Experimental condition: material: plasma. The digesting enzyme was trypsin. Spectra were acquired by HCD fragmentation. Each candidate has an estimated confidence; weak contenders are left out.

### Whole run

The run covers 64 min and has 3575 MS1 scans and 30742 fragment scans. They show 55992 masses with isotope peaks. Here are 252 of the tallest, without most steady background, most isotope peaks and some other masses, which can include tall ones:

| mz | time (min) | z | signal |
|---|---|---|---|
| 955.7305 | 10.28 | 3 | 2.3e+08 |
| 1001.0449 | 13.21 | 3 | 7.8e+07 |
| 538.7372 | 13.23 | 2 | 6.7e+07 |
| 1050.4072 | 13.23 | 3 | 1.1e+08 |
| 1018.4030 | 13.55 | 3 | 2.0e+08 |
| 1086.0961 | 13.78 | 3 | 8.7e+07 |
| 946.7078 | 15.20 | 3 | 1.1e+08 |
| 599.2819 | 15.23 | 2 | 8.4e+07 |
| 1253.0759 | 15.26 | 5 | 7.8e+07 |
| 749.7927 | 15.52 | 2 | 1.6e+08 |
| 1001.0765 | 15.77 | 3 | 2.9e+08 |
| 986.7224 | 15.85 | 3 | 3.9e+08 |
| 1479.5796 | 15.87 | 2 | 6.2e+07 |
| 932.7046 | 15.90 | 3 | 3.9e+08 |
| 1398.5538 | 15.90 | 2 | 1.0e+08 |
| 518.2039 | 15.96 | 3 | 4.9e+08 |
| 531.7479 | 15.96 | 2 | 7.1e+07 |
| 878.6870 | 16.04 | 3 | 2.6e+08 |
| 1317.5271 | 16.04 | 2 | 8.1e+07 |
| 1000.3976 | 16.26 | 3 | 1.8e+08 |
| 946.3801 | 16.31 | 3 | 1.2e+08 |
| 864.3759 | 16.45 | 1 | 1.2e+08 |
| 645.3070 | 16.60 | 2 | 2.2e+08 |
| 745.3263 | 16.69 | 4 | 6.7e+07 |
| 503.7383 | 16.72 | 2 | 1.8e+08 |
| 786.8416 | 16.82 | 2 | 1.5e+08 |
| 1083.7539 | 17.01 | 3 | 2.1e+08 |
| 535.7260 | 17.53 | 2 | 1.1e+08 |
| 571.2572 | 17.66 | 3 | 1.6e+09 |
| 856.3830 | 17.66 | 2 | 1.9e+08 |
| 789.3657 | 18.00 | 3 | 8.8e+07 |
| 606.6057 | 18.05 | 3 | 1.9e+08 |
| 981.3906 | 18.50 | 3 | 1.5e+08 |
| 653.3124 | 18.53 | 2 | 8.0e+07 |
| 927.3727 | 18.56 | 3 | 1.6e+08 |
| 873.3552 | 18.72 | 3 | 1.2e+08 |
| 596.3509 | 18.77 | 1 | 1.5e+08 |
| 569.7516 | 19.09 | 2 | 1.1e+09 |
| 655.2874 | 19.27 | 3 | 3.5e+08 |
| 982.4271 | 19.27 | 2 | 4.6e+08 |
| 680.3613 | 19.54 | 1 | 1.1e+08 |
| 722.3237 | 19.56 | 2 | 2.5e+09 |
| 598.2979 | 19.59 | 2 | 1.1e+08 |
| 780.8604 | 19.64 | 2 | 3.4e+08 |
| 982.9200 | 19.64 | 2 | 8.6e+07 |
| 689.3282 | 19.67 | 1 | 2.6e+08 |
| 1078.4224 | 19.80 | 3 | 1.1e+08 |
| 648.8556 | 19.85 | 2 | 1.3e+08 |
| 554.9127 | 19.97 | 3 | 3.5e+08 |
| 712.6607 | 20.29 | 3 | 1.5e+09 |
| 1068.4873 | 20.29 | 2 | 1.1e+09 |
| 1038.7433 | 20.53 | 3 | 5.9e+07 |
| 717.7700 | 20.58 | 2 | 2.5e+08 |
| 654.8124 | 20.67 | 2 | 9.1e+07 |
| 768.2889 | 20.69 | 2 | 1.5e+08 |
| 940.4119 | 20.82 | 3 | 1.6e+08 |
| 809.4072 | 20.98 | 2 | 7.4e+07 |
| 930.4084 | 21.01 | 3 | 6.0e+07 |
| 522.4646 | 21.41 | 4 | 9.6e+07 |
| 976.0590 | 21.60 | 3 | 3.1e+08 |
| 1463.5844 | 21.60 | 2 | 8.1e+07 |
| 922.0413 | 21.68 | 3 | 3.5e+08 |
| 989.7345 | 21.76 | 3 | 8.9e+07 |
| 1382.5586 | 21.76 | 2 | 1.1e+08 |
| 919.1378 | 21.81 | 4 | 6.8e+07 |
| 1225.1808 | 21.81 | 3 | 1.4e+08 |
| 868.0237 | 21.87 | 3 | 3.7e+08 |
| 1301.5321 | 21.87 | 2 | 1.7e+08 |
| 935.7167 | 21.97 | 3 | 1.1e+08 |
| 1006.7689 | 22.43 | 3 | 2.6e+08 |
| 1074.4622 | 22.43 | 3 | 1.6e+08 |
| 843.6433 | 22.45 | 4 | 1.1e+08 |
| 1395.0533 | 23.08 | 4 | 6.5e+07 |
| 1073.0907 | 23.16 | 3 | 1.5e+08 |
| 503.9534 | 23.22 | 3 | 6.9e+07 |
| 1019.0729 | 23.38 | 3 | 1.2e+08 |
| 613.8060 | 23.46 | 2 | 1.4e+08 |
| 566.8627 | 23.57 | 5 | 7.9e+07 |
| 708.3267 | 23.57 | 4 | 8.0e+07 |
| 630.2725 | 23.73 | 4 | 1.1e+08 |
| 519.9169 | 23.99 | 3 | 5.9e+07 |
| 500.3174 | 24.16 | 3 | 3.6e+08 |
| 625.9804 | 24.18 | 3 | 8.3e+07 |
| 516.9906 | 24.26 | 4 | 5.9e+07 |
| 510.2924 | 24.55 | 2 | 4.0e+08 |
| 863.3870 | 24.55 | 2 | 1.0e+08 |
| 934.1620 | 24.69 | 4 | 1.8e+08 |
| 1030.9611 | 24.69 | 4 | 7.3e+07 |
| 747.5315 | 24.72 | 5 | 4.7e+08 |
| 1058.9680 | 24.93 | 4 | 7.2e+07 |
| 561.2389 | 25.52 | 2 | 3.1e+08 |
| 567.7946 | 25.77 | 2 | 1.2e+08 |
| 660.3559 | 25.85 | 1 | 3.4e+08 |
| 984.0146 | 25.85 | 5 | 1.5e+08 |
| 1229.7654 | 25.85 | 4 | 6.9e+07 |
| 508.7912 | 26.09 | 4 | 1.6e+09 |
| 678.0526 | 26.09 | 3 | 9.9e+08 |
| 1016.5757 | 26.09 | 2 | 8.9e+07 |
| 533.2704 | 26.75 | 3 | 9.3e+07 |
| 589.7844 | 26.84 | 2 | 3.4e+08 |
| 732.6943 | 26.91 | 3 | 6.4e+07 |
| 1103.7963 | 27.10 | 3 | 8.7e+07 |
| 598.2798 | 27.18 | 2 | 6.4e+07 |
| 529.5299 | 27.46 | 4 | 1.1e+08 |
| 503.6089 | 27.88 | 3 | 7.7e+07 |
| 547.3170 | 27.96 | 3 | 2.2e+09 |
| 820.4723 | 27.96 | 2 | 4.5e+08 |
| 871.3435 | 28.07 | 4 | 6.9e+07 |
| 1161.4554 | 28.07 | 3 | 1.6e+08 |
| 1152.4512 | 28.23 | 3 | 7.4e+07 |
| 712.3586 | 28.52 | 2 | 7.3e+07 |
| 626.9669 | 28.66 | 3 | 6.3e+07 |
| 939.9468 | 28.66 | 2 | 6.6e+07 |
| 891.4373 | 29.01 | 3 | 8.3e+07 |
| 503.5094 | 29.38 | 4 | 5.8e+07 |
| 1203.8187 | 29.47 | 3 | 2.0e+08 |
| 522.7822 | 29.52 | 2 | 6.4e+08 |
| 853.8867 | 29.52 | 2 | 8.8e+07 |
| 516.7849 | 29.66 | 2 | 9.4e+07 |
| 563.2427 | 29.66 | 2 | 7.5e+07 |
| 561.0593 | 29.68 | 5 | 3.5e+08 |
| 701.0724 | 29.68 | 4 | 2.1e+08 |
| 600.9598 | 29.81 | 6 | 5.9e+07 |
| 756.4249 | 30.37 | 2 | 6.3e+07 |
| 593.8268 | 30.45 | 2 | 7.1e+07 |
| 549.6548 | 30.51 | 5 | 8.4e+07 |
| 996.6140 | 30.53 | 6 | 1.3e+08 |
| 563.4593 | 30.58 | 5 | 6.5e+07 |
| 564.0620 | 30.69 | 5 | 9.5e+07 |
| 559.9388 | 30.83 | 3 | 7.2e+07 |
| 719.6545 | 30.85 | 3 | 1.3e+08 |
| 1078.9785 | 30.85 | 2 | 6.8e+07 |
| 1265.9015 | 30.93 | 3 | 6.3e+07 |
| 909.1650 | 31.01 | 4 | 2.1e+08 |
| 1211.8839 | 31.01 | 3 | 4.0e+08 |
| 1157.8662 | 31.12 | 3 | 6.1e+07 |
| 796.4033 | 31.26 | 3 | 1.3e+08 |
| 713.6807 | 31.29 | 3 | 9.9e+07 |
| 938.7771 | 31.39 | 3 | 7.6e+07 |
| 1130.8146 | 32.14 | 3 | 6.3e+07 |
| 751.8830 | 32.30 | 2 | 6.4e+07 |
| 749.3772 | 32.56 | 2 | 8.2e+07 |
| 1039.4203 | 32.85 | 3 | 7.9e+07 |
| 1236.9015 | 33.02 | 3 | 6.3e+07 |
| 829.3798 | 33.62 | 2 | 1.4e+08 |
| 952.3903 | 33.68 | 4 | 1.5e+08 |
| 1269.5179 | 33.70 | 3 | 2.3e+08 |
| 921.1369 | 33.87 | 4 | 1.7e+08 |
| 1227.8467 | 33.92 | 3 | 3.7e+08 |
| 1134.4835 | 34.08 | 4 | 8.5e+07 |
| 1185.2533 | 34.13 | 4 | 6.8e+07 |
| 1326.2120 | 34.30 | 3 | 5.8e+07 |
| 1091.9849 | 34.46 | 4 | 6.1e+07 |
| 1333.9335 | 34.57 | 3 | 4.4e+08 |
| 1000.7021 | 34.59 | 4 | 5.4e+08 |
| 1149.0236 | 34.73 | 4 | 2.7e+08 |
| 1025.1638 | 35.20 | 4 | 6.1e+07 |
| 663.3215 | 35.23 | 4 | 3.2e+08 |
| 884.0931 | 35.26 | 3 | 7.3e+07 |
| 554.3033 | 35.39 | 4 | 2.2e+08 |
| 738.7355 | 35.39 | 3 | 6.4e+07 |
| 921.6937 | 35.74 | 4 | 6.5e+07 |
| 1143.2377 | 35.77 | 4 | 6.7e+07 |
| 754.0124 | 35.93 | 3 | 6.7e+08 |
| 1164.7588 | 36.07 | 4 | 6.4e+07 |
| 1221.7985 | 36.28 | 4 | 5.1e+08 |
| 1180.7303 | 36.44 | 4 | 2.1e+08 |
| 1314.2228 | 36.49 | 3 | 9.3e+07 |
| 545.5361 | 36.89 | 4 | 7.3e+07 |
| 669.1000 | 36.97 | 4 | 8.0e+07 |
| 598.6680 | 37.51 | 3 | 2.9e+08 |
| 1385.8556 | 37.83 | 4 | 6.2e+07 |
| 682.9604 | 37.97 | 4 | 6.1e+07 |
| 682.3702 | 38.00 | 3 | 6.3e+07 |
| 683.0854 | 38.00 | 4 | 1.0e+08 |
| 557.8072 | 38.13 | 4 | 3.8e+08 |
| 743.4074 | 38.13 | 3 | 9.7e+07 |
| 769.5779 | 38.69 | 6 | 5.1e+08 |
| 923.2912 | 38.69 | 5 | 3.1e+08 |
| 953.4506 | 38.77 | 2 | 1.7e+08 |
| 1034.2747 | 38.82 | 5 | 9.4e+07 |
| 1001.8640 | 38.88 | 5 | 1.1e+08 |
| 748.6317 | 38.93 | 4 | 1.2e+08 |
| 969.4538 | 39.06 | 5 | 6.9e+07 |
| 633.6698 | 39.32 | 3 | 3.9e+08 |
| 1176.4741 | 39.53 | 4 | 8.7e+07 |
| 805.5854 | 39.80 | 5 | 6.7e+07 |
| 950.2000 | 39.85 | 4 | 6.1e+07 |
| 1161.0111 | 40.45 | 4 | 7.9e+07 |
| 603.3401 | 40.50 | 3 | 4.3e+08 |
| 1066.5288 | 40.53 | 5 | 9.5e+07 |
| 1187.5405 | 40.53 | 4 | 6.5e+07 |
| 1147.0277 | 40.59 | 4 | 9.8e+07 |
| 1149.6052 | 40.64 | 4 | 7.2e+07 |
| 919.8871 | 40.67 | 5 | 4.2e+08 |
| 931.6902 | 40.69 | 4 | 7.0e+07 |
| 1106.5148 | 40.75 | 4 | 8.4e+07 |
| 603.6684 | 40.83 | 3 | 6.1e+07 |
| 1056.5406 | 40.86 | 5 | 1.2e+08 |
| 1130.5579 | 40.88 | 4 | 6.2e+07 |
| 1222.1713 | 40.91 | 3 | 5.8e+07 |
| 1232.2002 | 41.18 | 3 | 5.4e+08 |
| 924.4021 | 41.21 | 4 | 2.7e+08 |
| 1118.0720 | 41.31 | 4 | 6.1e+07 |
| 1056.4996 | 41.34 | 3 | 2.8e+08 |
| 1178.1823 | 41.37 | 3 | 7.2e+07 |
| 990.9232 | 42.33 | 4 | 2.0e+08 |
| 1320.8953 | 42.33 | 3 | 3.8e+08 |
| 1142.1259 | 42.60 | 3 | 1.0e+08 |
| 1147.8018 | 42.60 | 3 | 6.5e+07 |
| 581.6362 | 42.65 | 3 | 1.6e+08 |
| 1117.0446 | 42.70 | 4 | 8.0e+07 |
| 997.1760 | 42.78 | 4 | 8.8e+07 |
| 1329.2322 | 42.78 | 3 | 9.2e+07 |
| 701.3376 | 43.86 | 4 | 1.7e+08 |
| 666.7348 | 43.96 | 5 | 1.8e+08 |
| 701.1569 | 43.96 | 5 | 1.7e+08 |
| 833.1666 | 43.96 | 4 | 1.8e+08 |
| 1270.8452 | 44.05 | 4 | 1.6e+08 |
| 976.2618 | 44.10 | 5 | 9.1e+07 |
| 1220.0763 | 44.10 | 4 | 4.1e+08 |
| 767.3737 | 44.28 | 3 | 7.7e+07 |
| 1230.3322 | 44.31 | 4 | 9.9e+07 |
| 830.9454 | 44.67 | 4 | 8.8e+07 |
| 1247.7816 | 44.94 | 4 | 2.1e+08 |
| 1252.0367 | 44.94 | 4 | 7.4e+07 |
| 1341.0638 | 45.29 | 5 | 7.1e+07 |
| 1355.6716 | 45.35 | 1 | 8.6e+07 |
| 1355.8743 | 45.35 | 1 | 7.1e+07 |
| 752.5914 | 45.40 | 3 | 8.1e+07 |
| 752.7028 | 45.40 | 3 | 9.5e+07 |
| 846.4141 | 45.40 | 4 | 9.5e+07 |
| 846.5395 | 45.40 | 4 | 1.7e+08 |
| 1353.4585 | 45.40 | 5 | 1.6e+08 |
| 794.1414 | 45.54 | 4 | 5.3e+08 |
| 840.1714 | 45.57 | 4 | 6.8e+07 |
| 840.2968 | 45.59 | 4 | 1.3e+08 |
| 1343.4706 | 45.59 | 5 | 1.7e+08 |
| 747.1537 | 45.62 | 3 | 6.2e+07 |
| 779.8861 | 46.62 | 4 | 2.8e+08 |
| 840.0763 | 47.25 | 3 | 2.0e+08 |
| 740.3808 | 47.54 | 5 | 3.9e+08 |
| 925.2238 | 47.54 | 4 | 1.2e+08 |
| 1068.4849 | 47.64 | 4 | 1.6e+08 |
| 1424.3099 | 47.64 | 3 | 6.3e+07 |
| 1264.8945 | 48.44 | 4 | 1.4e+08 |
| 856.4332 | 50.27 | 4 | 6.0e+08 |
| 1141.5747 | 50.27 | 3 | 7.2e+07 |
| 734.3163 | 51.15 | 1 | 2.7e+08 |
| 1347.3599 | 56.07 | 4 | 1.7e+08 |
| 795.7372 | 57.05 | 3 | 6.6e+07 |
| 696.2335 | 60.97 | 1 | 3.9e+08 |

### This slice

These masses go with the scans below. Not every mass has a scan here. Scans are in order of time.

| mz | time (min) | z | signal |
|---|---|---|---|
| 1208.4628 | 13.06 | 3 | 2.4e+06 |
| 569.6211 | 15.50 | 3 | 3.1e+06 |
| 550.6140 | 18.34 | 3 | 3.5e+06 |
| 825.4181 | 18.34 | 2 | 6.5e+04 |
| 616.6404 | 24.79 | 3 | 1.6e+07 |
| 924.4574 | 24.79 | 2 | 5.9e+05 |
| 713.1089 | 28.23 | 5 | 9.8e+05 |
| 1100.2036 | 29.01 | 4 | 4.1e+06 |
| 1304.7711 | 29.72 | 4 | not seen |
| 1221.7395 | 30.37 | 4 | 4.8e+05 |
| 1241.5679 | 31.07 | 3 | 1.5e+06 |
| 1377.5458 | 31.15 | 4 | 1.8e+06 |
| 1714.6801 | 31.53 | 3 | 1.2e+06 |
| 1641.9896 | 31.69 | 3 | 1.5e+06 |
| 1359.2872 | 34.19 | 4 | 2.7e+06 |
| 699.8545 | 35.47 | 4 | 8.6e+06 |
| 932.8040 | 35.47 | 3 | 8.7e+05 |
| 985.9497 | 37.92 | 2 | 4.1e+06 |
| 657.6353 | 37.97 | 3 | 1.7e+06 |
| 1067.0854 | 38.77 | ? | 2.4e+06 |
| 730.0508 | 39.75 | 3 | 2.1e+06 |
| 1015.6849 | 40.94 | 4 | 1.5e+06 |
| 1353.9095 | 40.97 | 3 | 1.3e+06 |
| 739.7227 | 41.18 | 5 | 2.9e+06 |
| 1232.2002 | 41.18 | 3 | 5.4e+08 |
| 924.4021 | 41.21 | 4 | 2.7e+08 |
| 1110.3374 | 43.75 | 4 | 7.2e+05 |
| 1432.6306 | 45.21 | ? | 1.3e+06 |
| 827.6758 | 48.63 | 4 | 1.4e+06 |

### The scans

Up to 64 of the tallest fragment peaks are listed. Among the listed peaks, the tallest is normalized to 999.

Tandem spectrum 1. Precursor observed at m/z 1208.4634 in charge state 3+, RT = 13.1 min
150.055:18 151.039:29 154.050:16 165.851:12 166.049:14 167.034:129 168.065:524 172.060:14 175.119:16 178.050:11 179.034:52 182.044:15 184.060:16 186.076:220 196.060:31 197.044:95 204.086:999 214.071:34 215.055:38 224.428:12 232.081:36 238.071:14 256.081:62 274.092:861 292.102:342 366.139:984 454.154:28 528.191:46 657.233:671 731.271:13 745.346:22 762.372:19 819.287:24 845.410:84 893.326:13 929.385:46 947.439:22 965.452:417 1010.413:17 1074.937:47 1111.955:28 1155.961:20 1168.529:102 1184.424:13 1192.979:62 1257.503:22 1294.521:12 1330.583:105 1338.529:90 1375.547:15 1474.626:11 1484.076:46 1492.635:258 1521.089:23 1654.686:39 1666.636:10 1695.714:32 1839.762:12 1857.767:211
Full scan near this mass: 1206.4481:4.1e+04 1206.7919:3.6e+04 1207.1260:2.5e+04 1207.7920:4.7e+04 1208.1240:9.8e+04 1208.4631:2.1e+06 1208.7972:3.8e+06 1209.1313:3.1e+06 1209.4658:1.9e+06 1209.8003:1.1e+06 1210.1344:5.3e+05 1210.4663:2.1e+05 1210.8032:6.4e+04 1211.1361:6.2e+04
Fragment annotation: nothing assigned
Best candidate: no reliable match

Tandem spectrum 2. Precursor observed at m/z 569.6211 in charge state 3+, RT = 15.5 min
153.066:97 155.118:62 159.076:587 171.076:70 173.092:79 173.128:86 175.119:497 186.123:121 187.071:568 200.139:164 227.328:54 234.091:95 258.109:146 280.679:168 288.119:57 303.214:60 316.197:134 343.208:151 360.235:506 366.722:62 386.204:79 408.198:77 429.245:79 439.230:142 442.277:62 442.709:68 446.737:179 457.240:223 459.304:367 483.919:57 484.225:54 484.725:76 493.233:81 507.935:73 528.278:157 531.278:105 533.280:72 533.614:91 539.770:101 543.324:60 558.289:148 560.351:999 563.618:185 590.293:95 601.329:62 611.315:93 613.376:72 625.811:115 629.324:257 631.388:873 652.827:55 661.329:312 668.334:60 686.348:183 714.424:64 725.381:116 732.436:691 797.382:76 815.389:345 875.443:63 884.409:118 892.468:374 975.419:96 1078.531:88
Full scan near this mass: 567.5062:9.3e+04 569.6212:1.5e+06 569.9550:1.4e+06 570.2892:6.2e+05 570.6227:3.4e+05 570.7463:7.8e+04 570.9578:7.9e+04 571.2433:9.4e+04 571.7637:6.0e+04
Fragment annotation: 159.076 a2, 173.092 internal AT, 175.119 y1, 186.123 internal GK, 187.071 b2, 200.139 internal AK, 258.109 b3, 280.679 y5 2+, 288.119 internal TGE, 303.214 y2, 316.197 y6 2+, 343.208 y3-NH3, 360.235 y3, 366.722 y7 2+, 386.204 b4, 408.198 b9 2+, 429.245 a5, 439.230 b5-H2O, 442.277 y4-NH3, 446.737 y8 2+, 457.240 b5, 459.304 y4, 483.919 y14 3+, 528.278 b6, 531.278 y16 3+, 539.770 y10 2+, 543.324 y5-NH3, 560.351 y5, 563.618 precursor-H2O 3+, 590.293 y11 2+, 601.329 a7, 611.315 b7-H2O, 613.376 y6-H2O, 625.811 y12 2+, 629.324 b7, 631.388 y6, 661.329 y13 2+, 668.334 b8-H2O, 686.348 b8, 714.424 y7-H2O, 725.381 y14 2+, 732.436 y7, 797.382 b9-H2O, 815.389 b9, 875.443 y8-NH3, 892.468 y8, 975.419 b10, 1078.531 y10
Best candidate: DAAKAATGEC[Carbamidomethyl]TATVGKR 0.99

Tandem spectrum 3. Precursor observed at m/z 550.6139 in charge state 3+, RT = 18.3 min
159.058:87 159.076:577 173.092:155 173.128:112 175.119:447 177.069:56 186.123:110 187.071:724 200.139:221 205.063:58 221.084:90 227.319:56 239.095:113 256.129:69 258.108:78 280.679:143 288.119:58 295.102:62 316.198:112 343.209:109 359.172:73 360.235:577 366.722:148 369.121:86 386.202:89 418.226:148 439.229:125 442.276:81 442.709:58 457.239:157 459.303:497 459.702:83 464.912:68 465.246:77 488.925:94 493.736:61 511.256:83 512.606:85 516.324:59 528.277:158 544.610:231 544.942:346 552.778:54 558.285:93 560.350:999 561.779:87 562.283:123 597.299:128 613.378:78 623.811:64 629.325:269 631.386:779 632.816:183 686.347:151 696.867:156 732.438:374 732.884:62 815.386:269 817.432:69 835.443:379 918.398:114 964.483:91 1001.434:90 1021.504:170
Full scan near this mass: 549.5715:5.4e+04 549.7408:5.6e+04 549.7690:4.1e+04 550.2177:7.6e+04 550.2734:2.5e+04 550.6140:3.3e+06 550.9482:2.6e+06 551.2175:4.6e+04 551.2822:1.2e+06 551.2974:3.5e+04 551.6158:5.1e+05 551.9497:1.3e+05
Relative to scan 2, this peptide measures about 57.02 Da lighter. The peaks in common include that scan's y3, y4, y5, y5 2+, y6, y6 2+, y7 and y7 2+. Moved by the same mass, divided by the ion's charge: scan 2's b10 to 918.398, y8 to 835.443, y8 2+ to 418.226, y10 to 1021.504, y10 2+ to 511.256.
Fragment annotation: 159.076 a2, 173.092 internal AT, 175.119 y1, 177.069 internal CT-CO, 186.123 internal GK, 187.071 b2, 200.139 internal AK, 205.063 internal CT, 256.129 b6-NH3 2+, 258.108 b3, 280.679 y5 2+, 288.119 internal TGE, 316.198 y6 2+, 343.209 y3-NH3, 360.235 y3, 366.722 y7 2+, 386.202 b4, 418.226 y8 2+, 439.229 b5-H2O, 442.276 y4-NH3, 457.239 b5, 459.303 y4, 459.702 b10 2+, 464.912 y14 3+, 465.246 y14 3+ isotope, 511.256 y10 2+, 528.277 b6, 544.610 precursor-H2O 3+, 544.942 precursor-NH3 3+, 552.778 y11-H2O 2+, 560.350 y5, 561.779 y11 2+, 597.299 y12 2+, 613.378 y6-H2O, 623.811 y13-H2O 2+, 629.325 b7, 631.386 y6, 632.816 y13 2+, 686.347 b8, 696.867 y14 2+, 732.438 y7, 815.386 b9, 817.432 y8-H2O, 835.443 y8, 918.398 b10, 964.483 y9, 1001.434 b11-H2O, 1021.504 y10
Best candidate: DAAKAATGECTATVGKR 0.99

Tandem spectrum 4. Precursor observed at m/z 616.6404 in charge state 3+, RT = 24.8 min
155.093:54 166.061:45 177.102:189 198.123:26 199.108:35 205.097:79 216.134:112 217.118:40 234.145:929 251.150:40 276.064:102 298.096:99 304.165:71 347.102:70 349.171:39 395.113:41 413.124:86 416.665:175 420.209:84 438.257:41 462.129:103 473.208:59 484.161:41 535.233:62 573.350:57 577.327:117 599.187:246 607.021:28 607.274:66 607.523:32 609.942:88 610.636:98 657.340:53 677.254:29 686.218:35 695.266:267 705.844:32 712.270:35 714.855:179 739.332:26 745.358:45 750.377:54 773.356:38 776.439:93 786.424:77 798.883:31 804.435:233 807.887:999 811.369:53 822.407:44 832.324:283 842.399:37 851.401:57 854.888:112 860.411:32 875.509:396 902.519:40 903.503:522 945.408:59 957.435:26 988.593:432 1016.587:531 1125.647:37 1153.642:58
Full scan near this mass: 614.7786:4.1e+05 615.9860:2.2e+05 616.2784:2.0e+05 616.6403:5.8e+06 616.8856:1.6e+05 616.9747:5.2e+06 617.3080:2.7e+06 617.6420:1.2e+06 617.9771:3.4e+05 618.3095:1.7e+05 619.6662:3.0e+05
Fragment annotation: 177.102 a2, 205.097 b2, 216.134 y2-H2O, 217.118 y2-NH3, 234.145 y2, 251.150 internal IH, 276.064 internal C[Carbamidomethyl]D, 298.096 internal HC[Carbamidomethyl], 304.165 b3, 347.102 internal C[Carbamidomethyl]DA, 349.171 y3, 413.124 internal HC[Carbamidomethyl]D, 416.665 y7 2+, 420.209 y4, 462.129 internal C[Carbamidomethyl]DAD, 473.208 y8 2+, 484.161 internal HC[Carbamidomethyl]DA, 535.233 y5, 573.350 b5, 577.327 b11 2+, 610.636 precursor-H2O 3+, 657.340 b12 2+, 677.254 y6-H2O, 695.266 y6, 705.844 b13-H2O 2+, 714.855 b13 2+, 750.377 b14 2+, 776.439 a8, 786.424 b8-H2O, 798.883 b15-H2O 2+, 804.435 b8, 807.887 b15 2+, 822.407 y15 2+, 832.324 y7, 842.399 b16-H2O 2+, 851.401 b16 2+, 875.509 a9, 903.503 b9, 945.408 y8, 988.593 a10, 1016.587 b10, 1125.647 a11, 1153.642 b11
Best candidate: GFVLRGSSVIHC[Carbamidomethyl]DADSK 0.99

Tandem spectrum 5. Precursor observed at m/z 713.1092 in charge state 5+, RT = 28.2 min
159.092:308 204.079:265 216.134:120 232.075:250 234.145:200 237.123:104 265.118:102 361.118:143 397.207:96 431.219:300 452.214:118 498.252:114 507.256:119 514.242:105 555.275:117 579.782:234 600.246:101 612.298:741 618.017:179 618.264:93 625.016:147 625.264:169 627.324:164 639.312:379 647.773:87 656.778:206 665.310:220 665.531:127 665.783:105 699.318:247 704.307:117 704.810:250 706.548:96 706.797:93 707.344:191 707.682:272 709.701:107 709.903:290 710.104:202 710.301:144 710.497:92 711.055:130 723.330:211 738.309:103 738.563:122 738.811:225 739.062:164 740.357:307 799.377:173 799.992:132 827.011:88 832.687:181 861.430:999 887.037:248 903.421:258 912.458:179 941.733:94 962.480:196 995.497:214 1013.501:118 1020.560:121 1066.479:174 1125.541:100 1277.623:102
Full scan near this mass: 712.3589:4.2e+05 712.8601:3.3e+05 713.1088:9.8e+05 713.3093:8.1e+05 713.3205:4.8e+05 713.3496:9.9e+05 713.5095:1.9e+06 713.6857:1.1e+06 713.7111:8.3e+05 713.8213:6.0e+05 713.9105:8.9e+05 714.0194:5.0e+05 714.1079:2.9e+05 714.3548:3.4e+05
Fragment annotation: 159.092 imm(W), 204.079 a2, 216.134 y2-H2O, 232.075 b2, 234.145 y2, 361.118 b3, 397.207 y3, 452.214 y8 2+, 498.252 y4, 555.275 y5, 612.298 y6, 709.701 precursor-NH3 5+, 709.903 precursor-NH3 5+ isotope, 710.104 precursor-NH3 5+ 2nd isotope, 710.301 precursor-NH3 5+ 3rd isotope, 723.330 y7-NH3, 740.357 y7, 832.687 b22 3+, 887.037 b23 3+, 903.421 y8, 1066.479 y9
Best candidate: C[Carbamidomethyl]AEQDGSGWWMNKC[Carbamidomethyl]HAGHLNGVYYQGGTYSK 0.90

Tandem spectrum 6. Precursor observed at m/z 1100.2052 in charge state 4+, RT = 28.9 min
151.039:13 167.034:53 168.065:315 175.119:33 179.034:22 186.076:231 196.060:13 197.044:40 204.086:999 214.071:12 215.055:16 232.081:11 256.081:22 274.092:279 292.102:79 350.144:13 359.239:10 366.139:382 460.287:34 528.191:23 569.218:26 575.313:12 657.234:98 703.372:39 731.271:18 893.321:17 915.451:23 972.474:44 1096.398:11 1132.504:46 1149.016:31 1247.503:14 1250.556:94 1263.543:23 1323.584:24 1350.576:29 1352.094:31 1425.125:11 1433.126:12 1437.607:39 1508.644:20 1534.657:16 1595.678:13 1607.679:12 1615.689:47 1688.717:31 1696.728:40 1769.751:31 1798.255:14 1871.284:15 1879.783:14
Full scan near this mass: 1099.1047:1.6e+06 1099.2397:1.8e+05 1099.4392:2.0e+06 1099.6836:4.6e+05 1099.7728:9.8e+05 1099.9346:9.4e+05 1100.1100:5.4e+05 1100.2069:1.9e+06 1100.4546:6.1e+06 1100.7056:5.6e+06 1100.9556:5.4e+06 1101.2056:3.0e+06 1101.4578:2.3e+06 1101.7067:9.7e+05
Fragment annotation: nothing assigned
Best candidate: no confident match

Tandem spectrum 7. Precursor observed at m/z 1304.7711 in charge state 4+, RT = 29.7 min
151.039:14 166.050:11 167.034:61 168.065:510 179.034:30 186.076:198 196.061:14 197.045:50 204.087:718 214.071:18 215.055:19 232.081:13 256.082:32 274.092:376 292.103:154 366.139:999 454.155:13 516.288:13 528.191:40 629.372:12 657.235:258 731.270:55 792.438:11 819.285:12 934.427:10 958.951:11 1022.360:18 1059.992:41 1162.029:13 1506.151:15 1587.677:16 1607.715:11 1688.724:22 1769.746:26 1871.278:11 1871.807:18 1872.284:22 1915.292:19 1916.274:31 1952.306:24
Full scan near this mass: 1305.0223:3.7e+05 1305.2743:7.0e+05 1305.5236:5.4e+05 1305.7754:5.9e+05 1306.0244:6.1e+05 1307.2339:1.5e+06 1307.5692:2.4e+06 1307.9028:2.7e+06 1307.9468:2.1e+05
Fragment annotation: nothing assigned
Best candidate: unknown

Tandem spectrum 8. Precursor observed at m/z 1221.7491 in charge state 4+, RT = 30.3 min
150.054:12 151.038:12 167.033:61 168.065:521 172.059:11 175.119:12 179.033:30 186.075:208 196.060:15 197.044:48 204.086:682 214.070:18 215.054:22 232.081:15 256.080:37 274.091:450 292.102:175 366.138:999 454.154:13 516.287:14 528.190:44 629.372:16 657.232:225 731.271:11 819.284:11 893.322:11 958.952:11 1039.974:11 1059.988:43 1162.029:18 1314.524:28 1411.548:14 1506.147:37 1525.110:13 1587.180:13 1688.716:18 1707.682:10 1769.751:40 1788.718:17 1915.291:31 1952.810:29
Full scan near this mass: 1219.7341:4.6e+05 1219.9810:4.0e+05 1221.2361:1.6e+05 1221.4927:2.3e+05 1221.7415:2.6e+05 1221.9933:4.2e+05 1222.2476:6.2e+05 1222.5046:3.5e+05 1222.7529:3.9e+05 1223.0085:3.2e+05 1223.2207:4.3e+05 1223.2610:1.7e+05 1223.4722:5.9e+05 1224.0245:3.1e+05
Fragment annotation: nothing assigned
Best candidate: no confident match

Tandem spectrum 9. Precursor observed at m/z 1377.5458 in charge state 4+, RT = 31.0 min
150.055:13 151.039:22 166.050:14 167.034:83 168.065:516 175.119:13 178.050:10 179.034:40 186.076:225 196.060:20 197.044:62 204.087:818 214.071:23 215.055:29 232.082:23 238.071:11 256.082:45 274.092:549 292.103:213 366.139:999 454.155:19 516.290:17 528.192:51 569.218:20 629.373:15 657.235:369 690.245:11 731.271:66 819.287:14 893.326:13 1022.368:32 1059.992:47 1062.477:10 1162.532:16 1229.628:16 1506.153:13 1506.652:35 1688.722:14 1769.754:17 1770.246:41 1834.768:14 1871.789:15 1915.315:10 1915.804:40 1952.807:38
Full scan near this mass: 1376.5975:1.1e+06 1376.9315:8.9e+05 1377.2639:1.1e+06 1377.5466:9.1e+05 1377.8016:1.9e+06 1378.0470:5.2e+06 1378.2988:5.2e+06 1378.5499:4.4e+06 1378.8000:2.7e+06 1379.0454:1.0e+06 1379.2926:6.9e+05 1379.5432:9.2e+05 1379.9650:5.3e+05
Fragment annotation: nothing assigned
Best candidate: unassigned

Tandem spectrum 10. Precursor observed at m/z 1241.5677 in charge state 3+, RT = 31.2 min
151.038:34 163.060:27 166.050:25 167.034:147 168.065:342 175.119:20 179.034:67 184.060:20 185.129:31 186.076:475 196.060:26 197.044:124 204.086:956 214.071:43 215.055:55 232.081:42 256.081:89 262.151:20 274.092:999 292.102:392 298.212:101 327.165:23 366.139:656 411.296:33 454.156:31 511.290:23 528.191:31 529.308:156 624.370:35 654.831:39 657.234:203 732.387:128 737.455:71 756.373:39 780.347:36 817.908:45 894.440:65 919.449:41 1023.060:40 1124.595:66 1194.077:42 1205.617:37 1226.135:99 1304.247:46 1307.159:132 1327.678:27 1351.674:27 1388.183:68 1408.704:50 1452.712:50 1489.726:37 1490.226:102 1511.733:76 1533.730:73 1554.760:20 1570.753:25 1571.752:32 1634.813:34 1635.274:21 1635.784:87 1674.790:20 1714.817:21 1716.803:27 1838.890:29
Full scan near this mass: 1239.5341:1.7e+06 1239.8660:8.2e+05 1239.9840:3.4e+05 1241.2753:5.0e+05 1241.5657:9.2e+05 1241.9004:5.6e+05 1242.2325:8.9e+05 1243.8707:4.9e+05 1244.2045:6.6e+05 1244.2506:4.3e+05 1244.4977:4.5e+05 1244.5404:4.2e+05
Fragment annotation: nothing assigned
Best candidate: no confident match

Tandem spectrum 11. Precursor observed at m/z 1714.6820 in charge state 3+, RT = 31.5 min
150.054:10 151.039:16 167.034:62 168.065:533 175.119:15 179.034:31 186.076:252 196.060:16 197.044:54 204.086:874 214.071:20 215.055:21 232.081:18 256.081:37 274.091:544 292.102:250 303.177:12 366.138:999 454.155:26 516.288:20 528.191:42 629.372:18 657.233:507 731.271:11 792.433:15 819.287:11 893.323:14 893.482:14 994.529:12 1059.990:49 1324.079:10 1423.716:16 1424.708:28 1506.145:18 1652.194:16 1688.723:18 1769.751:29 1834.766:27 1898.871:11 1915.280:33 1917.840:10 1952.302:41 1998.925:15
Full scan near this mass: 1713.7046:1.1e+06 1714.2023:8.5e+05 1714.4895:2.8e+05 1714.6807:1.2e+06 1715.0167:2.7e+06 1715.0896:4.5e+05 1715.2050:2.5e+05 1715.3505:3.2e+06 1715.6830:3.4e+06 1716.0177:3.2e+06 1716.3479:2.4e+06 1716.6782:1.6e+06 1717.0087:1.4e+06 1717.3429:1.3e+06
Fragment annotation: nothing assigned
Best candidate: not identified

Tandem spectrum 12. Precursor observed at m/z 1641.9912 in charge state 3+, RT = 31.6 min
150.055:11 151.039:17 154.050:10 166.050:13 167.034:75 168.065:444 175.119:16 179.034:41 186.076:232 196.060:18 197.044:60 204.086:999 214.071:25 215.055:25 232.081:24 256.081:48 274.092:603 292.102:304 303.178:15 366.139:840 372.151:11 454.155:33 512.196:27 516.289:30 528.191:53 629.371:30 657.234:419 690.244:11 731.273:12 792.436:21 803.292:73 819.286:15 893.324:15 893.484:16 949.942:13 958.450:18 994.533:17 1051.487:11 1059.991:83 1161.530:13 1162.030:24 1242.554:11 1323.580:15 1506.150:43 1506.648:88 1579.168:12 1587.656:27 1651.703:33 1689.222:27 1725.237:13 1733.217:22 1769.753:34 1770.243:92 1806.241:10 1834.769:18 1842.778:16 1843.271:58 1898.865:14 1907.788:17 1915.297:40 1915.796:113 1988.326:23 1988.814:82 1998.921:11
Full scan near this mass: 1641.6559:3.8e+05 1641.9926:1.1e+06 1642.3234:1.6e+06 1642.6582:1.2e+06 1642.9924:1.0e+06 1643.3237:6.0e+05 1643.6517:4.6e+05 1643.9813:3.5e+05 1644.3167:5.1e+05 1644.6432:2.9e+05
Fragment annotation: 168.065 HexNAc-2H2O, 175.119 y1, 186.076 HexNAc-H2O, 204.086 HexNAc, 274.092 NeuAc-H2O, 292.102 NeuAc, 303.178 y2, 366.139 HexHexNAc, 372.151 b3, 512.196 HexHexNAcFuc, 516.289 y4, 528.191 Hex2HexNAc, 629.371 y5, 657.234 HexHexNAcNeuAc, 792.436 y6, 893.484 y7, 958.450 Y0 2+, 994.533 y8, 1059.991 Y1 2+, 1161.530 Y2 2+, 1162.030 Y2 2+ isotope, 1242.554 Y3 2+, 1323.580 Y4 2+
Best candidate: QDQC[Carbamidomethyl]IYN[Glycan:HexNAc5Hex6Fuc1NeuAc3]TTYLNVQR at M+1 0.90

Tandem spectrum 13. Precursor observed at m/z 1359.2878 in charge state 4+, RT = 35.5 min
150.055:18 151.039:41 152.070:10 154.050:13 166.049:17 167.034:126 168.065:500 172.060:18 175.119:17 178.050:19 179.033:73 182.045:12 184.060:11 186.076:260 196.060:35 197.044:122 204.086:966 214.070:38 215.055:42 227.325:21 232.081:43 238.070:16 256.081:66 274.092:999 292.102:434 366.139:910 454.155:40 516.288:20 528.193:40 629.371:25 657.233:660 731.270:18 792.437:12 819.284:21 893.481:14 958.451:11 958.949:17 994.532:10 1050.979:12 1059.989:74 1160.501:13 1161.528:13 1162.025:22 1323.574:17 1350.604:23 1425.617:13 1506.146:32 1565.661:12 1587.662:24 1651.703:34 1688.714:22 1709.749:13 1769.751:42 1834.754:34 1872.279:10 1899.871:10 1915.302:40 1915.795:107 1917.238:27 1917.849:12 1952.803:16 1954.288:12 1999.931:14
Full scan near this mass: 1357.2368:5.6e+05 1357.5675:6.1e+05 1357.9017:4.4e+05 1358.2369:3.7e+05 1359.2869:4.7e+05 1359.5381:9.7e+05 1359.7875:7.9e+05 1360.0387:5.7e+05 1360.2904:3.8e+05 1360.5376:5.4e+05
Fragment annotation: 168.065 HexNAc-2H2O, 175.119 y1, 186.076 HexNAc-H2O, 204.086 HexNAc, 274.092 NeuAc-H2O, 292.102 NeuAc, 366.139 HexHexNAc, 516.288 y4, 528.193 Hex2HexNAc, 629.371 y5, 657.233 HexHexNAcNeuAc, 792.437 y6, 893.481 y7, 958.451 Y0 2+, 958.949 Y0 2+ isotope, 994.532 y8, 1059.989 Y1 2+, 1161.528 Y2 2+, 1162.025 Y2 2+ isotope, 1323.574 Y4 2+
Best candidate: QDQC[Carbamidomethyl]IYN[Glycan:HexNAc6Hex7NeuAc4]TTYLNVQR at M+1 0.90

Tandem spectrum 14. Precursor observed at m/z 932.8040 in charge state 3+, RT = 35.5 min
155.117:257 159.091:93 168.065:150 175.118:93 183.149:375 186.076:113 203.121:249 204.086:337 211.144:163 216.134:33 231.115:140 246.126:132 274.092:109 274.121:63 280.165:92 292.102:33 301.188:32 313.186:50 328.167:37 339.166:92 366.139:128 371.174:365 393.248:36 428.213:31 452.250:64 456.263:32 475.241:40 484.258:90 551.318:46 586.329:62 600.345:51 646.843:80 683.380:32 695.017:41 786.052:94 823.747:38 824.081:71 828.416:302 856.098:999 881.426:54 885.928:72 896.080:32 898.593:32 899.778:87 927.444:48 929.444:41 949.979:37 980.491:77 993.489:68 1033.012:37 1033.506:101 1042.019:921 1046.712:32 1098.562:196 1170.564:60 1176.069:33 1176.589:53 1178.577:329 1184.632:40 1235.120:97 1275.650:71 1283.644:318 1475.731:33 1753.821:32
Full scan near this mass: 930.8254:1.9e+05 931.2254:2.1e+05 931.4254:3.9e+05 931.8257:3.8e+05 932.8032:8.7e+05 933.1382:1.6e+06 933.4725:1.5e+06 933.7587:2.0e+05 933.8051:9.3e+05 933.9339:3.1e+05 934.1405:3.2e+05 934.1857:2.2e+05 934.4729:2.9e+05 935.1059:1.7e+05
Fragment annotation: 159.091 imm(W), 175.118 y1, 183.149 internal PI-CO, 203.121 a2, 211.144 internal PI, 216.134 internal SK, 231.115 b2, 246.126 internal IC[Carbamidomethyl]-CO, 274.121 internal IC[Carbamidomethyl], 313.186 internal PSK, 328.167 b3, 371.174 internal PIC[Carbamidomethyl], 428.213 internal PSKD, 475.241 y4, 484.258 internal PIC[Carbamidomethyl]L, 646.843 y12 2+, 823.747 y22 3+, 824.081 y22 3+ isotope, 828.416 y15 2+, 856.098 y23 3+, 881.426 y8, 885.928 y16 2+, 899.778 y24 3+, 949.979 y17 2+, 980.491 y9, 993.489 y18 2+, 1033.012 y19-H2O 2+, 1033.506 y19-NH3 2+, 1042.019 y19 2+, 1098.562 y20 2+, 1176.589 y11-NH3, 1178.577 y21 2+, 1235.120 y22 2+, 1275.650 y12-NH3, 1283.644 y23 2+, 1475.731 y14-NH3, 1753.821 y16-NH3
Best candidate: VMPIC[Carbamidomethyl]LPSKDYAEVGRVGYVSGWGR 0.99

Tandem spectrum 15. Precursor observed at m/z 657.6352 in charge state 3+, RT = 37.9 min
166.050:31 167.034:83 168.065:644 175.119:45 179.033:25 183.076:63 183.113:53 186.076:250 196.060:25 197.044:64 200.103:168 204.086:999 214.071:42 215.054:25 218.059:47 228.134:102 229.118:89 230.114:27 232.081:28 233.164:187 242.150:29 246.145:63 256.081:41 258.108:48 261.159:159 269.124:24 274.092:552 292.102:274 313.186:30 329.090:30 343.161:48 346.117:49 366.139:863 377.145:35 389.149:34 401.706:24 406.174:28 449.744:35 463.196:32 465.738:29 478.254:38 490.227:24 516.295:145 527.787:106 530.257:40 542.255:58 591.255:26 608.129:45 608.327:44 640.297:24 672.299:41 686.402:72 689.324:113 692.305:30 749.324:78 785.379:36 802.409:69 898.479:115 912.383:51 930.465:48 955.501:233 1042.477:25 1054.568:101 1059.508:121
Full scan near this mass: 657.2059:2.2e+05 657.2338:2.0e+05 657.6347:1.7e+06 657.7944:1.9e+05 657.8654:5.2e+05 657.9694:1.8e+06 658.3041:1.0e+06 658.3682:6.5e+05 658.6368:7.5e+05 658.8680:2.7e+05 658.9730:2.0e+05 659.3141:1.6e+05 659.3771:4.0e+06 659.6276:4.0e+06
Fragment annotation: 183.076 b2-NH3, 200.103 b2, 228.134 y2-H2O, 229.118 y2-NH3, 246.145 y2, 313.186 b3, 389.149 y3-NH3, 406.174 y3, 463.196 y4, 542.255 b5, 591.255 y5, 672.299 b6-NH3, 689.324 b6, 692.305 y6, 749.324 y7, 785.379 b7-NH3, 802.409 b7, 912.383 y8, 930.465 b8, 1042.477 b9-NH3, 1059.508 b9
Best candidate: AQLNDFLQEYGTQGC[Carbamidomethyl]QV 0.99

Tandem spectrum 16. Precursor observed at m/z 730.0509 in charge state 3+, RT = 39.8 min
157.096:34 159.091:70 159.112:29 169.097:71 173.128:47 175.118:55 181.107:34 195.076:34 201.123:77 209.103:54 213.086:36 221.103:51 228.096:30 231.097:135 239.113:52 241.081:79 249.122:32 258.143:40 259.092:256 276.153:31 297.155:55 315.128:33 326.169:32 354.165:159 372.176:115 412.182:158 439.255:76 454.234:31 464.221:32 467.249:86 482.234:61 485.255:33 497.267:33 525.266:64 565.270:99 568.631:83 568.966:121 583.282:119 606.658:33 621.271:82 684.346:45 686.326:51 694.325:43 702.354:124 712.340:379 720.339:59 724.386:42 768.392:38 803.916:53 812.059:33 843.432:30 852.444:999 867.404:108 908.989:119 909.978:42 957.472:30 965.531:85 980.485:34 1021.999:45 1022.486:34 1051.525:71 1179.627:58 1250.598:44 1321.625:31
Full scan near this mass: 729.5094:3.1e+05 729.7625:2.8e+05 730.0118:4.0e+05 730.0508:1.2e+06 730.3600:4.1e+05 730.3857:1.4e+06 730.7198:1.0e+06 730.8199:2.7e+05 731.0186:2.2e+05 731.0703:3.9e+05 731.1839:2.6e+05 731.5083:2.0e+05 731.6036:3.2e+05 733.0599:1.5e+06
Fragment annotation: 169.097 internal PA, 231.097 a2, 241.081 b2-H2O, 258.143 y2-H2O, 259.092 b2, 276.153 y2, 297.155 internal PAQ, 315.128 internal AQD, 354.165 b3-H2O, 372.176 b3, 412.182 internal PAQD, 467.249 b4-H2O, 482.234 y8-NH3 2+, 485.255 b4, 525.266 internal PAQDI, 621.271 y5, 720.339 y6, 768.392 y13 2+, 803.916 y14 2+, 843.432 y15-H2O 2+, 852.444 y15 2+, 867.404 y7, 908.989 y16 2+, 965.531 y17 2+, 980.485 y8, 1051.525 y9, 1179.627 y10
Best candidate: EELLPAQDIKALFVSEEEK 0.99

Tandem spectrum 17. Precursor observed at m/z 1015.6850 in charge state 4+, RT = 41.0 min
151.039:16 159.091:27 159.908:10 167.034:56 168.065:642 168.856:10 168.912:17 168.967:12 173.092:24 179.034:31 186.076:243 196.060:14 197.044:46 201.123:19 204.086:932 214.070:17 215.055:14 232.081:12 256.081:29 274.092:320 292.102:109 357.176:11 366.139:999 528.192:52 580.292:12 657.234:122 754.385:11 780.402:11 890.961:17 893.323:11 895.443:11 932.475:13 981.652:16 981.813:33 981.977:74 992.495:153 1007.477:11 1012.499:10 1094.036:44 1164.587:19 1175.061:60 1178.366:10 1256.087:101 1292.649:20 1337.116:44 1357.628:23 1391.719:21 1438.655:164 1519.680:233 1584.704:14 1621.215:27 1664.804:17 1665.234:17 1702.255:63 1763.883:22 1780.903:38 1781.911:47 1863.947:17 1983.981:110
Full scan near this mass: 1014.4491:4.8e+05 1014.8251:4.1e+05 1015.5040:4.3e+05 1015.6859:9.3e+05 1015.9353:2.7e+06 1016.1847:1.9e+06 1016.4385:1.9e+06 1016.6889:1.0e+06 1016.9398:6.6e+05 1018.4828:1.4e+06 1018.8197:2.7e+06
Fragment annotation: 168.065 HexNAc-2H2O, 186.076 HexNAc-H2O, 201.123 a2, 204.086 HexNAc, 274.092 NeuAc-H2O, 292.102 NeuAc, 357.176 b3, 366.139 HexHexNAc, 528.192 Hex2HexNAc, 657.234 HexHexNAcNeuAc, 754.385 y6, 890.961 Y0 2+, 992.495 Y1 2+, 1094.036 Y2 2+, 1164.587 b10, 1175.061 Y3 2+, 1256.087 Y4 2+, 1292.649 b11, 1337.116 Y5 2+, 1391.719 b12, 1780.903 Y0, 1781.911 Y0 isotope, 1983.981 Y1
Best candidate: DLQSLEDILHQVEN[Glycan:HexNAc5Hex6NeuAc1]K 0.90

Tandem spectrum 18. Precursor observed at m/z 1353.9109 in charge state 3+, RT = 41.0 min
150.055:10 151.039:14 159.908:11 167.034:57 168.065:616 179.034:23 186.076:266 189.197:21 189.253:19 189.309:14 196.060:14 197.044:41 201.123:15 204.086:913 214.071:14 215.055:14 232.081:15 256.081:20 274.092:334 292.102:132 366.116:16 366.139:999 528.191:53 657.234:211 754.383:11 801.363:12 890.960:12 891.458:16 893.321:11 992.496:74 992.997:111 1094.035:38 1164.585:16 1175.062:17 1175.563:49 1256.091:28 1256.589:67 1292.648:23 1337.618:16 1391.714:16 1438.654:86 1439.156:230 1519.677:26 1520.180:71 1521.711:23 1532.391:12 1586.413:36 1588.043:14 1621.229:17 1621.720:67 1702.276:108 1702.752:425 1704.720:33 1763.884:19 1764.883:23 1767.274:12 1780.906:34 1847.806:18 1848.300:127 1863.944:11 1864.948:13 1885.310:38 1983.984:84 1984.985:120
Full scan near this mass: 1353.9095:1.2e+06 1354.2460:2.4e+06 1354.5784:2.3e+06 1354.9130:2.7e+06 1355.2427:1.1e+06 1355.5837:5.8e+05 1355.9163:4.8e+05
Fragment annotation: 168.065 HexNAc-2H2O, 186.076 HexNAc-H2O, 201.123 a2, 204.086 HexNAc, 274.092 NeuAc-H2O, 292.102 NeuAc, 366.139 HexHexNAc, 528.191 Hex2HexNAc, 657.234 HexHexNAcNeuAc, 754.383 y6, 801.363 b7, 890.960 Y0 2+, 891.458 Y0 2+ isotope, 992.496 Y1 2+, 992.997 Y1 2+ isotope, 1094.035 Y2 2+, 1164.585 b10, 1175.062 Y3 2+, 1256.091 Y4 2+, 1256.589 Y4 2+ isotope, 1292.648 b11, 1391.714 b12, 1780.906 Y0, 1983.984 Y1, 1984.985 Y1 isotope
Best candidate: DLQSLEDILHQVEN[Glycan:HexNAc5Hex6NeuAc1]K 0.90

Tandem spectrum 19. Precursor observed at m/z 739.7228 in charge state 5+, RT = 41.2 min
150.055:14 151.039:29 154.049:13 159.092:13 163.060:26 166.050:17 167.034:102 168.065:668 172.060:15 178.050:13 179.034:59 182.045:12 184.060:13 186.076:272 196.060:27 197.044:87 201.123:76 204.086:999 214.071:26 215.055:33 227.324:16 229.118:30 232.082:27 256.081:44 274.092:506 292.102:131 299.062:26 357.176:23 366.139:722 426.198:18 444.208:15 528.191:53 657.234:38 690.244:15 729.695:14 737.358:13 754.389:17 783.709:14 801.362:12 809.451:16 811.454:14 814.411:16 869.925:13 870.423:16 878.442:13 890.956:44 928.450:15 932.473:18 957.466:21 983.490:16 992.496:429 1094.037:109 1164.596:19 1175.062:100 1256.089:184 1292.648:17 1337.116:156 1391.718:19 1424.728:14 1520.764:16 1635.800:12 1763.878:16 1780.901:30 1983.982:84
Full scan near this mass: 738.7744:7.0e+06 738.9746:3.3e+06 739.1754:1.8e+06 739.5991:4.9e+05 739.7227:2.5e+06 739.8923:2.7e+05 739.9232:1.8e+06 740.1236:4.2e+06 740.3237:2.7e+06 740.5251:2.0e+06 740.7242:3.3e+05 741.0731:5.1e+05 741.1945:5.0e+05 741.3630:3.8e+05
Fragment annotation: 168.065 HexNAc-2H2O, 186.076 HexNAc-H2O, 201.123 a2, 204.086 HexNAc, 229.118 b2, 274.092 NeuAc-H2O, 292.102 NeuAc, 357.176 b3, 366.139 HexHexNAc, 426.198 b4-H2O, 444.208 b4, 528.191 Hex2HexNAc, 657.234 HexHexNAcNeuAc, 729.695 Y2 3+, 737.358 y6-NH3, 754.389 y6, 783.709 Y3 3+, 801.362 b7, 890.956 Y0 2+, 992.496 Y1 2+, 1094.037 Y2 2+, 1164.596 b10, 1175.062 Y3 2+, 1256.089 Y4 2+, 1292.648 b11, 1337.116 Y5 2+, 1391.718 b12, 1424.728 y12, 1520.764 b13, 1780.901 Y0, 1983.982 Y1
Best candidate: DLQSLEDILHQVEN[Glycan:HexNAc4Hex5NeuAc1]K 0.90

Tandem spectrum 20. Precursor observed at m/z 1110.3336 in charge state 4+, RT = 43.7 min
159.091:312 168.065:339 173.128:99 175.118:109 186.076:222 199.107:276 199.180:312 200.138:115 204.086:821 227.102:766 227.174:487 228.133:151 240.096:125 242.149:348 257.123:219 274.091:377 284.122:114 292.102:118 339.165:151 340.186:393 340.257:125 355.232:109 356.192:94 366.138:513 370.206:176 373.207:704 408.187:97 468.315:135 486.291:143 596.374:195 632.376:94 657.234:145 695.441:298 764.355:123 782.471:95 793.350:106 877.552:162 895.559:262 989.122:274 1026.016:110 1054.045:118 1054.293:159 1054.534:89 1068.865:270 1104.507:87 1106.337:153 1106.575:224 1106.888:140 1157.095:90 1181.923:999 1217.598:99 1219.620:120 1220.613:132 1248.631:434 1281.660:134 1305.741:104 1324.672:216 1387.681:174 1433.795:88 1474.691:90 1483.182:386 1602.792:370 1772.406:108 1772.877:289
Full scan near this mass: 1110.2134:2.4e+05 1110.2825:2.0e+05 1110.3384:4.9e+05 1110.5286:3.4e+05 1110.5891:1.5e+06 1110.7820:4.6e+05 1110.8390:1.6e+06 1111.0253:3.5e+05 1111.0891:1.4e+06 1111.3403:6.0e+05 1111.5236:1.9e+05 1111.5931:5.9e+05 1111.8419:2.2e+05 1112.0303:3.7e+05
Fragment annotation: 199.180 a2, 227.174 b2, 284.122 internal PGE, 340.186 internal LPE, 340.257 b3, 355.232 internal LLQ, 356.192 internal QQV, 370.206 internal LQQ, 373.207 y3, 468.315 b4, 486.291 y4, 596.374 b5, 695.441 b6, 782.471 b7, 877.552 b8-H2O, 895.559 b8, 1068.865 y28 3+, 1106.575 y19 2+, 1157.095 y20 2+, 1181.923 y31 3+, 1219.620 y32 3+, 1248.631 y33 3+, 1281.660 y34 3+, 1305.741 y11, 1433.795 y12, 1602.792 y28 2+, 1772.406 y31 2+
Best candidate: LLLQQVSLPELPGEYSMKVTGEGC[Carbamidomethyl]VYLQTSLKYNILPEK 0.90

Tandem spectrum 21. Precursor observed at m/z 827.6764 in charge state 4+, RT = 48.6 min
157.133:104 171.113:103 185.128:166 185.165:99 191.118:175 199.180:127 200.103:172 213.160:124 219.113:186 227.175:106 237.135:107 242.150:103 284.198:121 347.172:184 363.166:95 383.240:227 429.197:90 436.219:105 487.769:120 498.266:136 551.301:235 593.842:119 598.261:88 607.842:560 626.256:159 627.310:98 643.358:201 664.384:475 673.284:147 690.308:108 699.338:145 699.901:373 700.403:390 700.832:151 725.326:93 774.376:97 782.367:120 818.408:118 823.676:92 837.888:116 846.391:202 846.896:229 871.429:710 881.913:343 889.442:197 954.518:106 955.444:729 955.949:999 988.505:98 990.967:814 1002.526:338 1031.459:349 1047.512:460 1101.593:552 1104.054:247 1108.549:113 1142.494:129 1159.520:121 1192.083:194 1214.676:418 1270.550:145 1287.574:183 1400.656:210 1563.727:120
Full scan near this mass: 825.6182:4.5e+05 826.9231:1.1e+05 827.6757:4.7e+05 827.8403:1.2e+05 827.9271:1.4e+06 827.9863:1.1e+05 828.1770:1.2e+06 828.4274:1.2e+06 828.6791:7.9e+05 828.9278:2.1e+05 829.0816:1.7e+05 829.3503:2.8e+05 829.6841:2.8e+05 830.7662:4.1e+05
Fragment annotation: 157.133 internal AL-CO, 171.113 b2, 185.128 internal AL, 185.165 internal LV-CO, 191.118 internal AF-CO, 199.180 internal LI-CO, 200.103 internal AQ, 213.160 internal LV, 219.113 internal AF, 227.175 internal LI, 237.135 internal HV, 242.150 internal LQ, 284.198 internal ALV, 347.172 internal FAQ, 363.166 internal AQY, 383.240 y3, 429.197 b4, 436.219 y7 2+, 498.266 y4, 551.301 b10 2+, 607.842 b11 2+, 626.256 internal PFEDH, 627.310 y5, 664.384 b12 2+, 673.284 b6-NH3, 690.308 b6, 699.901 b13 2+, 700.403 b13 2+ isotope, 700.832 y11 2+, 725.326 internal PFEDHV, 774.376 y6, 782.367 y12 2+, 818.408 b7, 837.888 y13-NH3 2+, 846.391 y13 2+, 846.896 y13 2+ isotope, 871.429 y7, 881.913 y14 2+, 889.442 b8, 954.518 b17 2+, 955.444 y15 2+, 955.949 y15 2+ isotope, 990.967 y16 2+, 1002.526 b9, 1031.459 y8, 1047.512 y17 2+, 1101.593 b10, 1104.054 y18 2+, 1142.494 y9-NH3, 1159.520 y9, 1214.676 b11, 1270.550 y10-NH3, 1287.574 y10, 1400.656 y11, 1563.727 y12
Best candidate: LGEENFKALVLIAFAQYLQQC[Carbamidomethyl]PFEDHVK 0.99

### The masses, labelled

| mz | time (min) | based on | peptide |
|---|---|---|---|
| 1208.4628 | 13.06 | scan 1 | unknown |
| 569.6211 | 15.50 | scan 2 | DAAKAATGEC[Carbamidomethyl]TATVGKR |
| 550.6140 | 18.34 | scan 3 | DAAKAATGECTATVGKR |
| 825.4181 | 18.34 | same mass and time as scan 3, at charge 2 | DAAKAATGECTATVGKR |
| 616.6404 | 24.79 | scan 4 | GFVLRGSSVIHC[Carbamidomethyl]DADSK |
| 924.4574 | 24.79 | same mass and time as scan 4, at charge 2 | GFVLRGSSVIHC[Carbamidomethyl]DADSK |
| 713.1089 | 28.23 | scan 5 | C[Carbamidomethyl]AEQDGSGWWMNKC[Carbamidomethyl]HAGHLNGVYYQGGTYSK |
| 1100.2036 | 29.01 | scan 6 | unknown |
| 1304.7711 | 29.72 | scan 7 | unknown |
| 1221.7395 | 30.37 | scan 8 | unknown |
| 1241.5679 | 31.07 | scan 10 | unknown |
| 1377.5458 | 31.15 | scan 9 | unknown |
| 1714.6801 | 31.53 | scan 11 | unknown |
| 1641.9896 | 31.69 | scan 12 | QDQC[Carbamidomethyl]IYN[Glycan:HexNAc5Hex6Fuc1NeuAc3]TTYLNVQR at M+1 |
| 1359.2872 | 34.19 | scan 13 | QDQC[Carbamidomethyl]IYN[Glycan:HexNAc6Hex7NeuAc4]TTYLNVQR at M+1 |
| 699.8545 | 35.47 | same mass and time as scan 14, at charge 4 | VMPIC[Carbamidomethyl]LPSKDYAEVGRVGYVSGWGR |
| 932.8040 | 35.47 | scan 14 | VMPIC[Carbamidomethyl]LPSKDYAEVGRVGYVSGWGR |
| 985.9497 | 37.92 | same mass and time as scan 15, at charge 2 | AQLNDFLQEYGTQGC[Carbamidomethyl]QV |
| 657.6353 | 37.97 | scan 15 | AQLNDFLQEYGTQGC[Carbamidomethyl]QV |
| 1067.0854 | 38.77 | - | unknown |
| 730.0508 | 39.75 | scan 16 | EELLPAQDIKALFVSEEEK |
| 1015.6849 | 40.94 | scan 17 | DLQSLEDILHQVEN[Glycan:HexNAc5Hex6NeuAc1]K |
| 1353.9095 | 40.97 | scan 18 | DLQSLEDILHQVEN[Glycan:HexNAc5Hex6NeuAc1]K |
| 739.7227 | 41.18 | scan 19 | DLQSLEDILHQVEN[Glycan:HexNAc4Hex5NeuAc1]K |
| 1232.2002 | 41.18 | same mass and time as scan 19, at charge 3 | DLQSLEDILHQVEN[Glycan:HexNAc4Hex5NeuAc1]K |
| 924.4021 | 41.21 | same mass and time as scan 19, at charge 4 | DLQSLEDILHQVEN[Glycan:HexNAc4Hex5NeuAc1]K |
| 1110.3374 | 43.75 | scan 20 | LLLQQVSLPELPGEYSMKVTGEGC[Carbamidomethyl]VYLQTSLKYNILPEK |
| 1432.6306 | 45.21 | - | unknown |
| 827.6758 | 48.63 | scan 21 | LGEENFKALVLIAFAQYLQQC[Carbamidomethyl]PFEDHVK |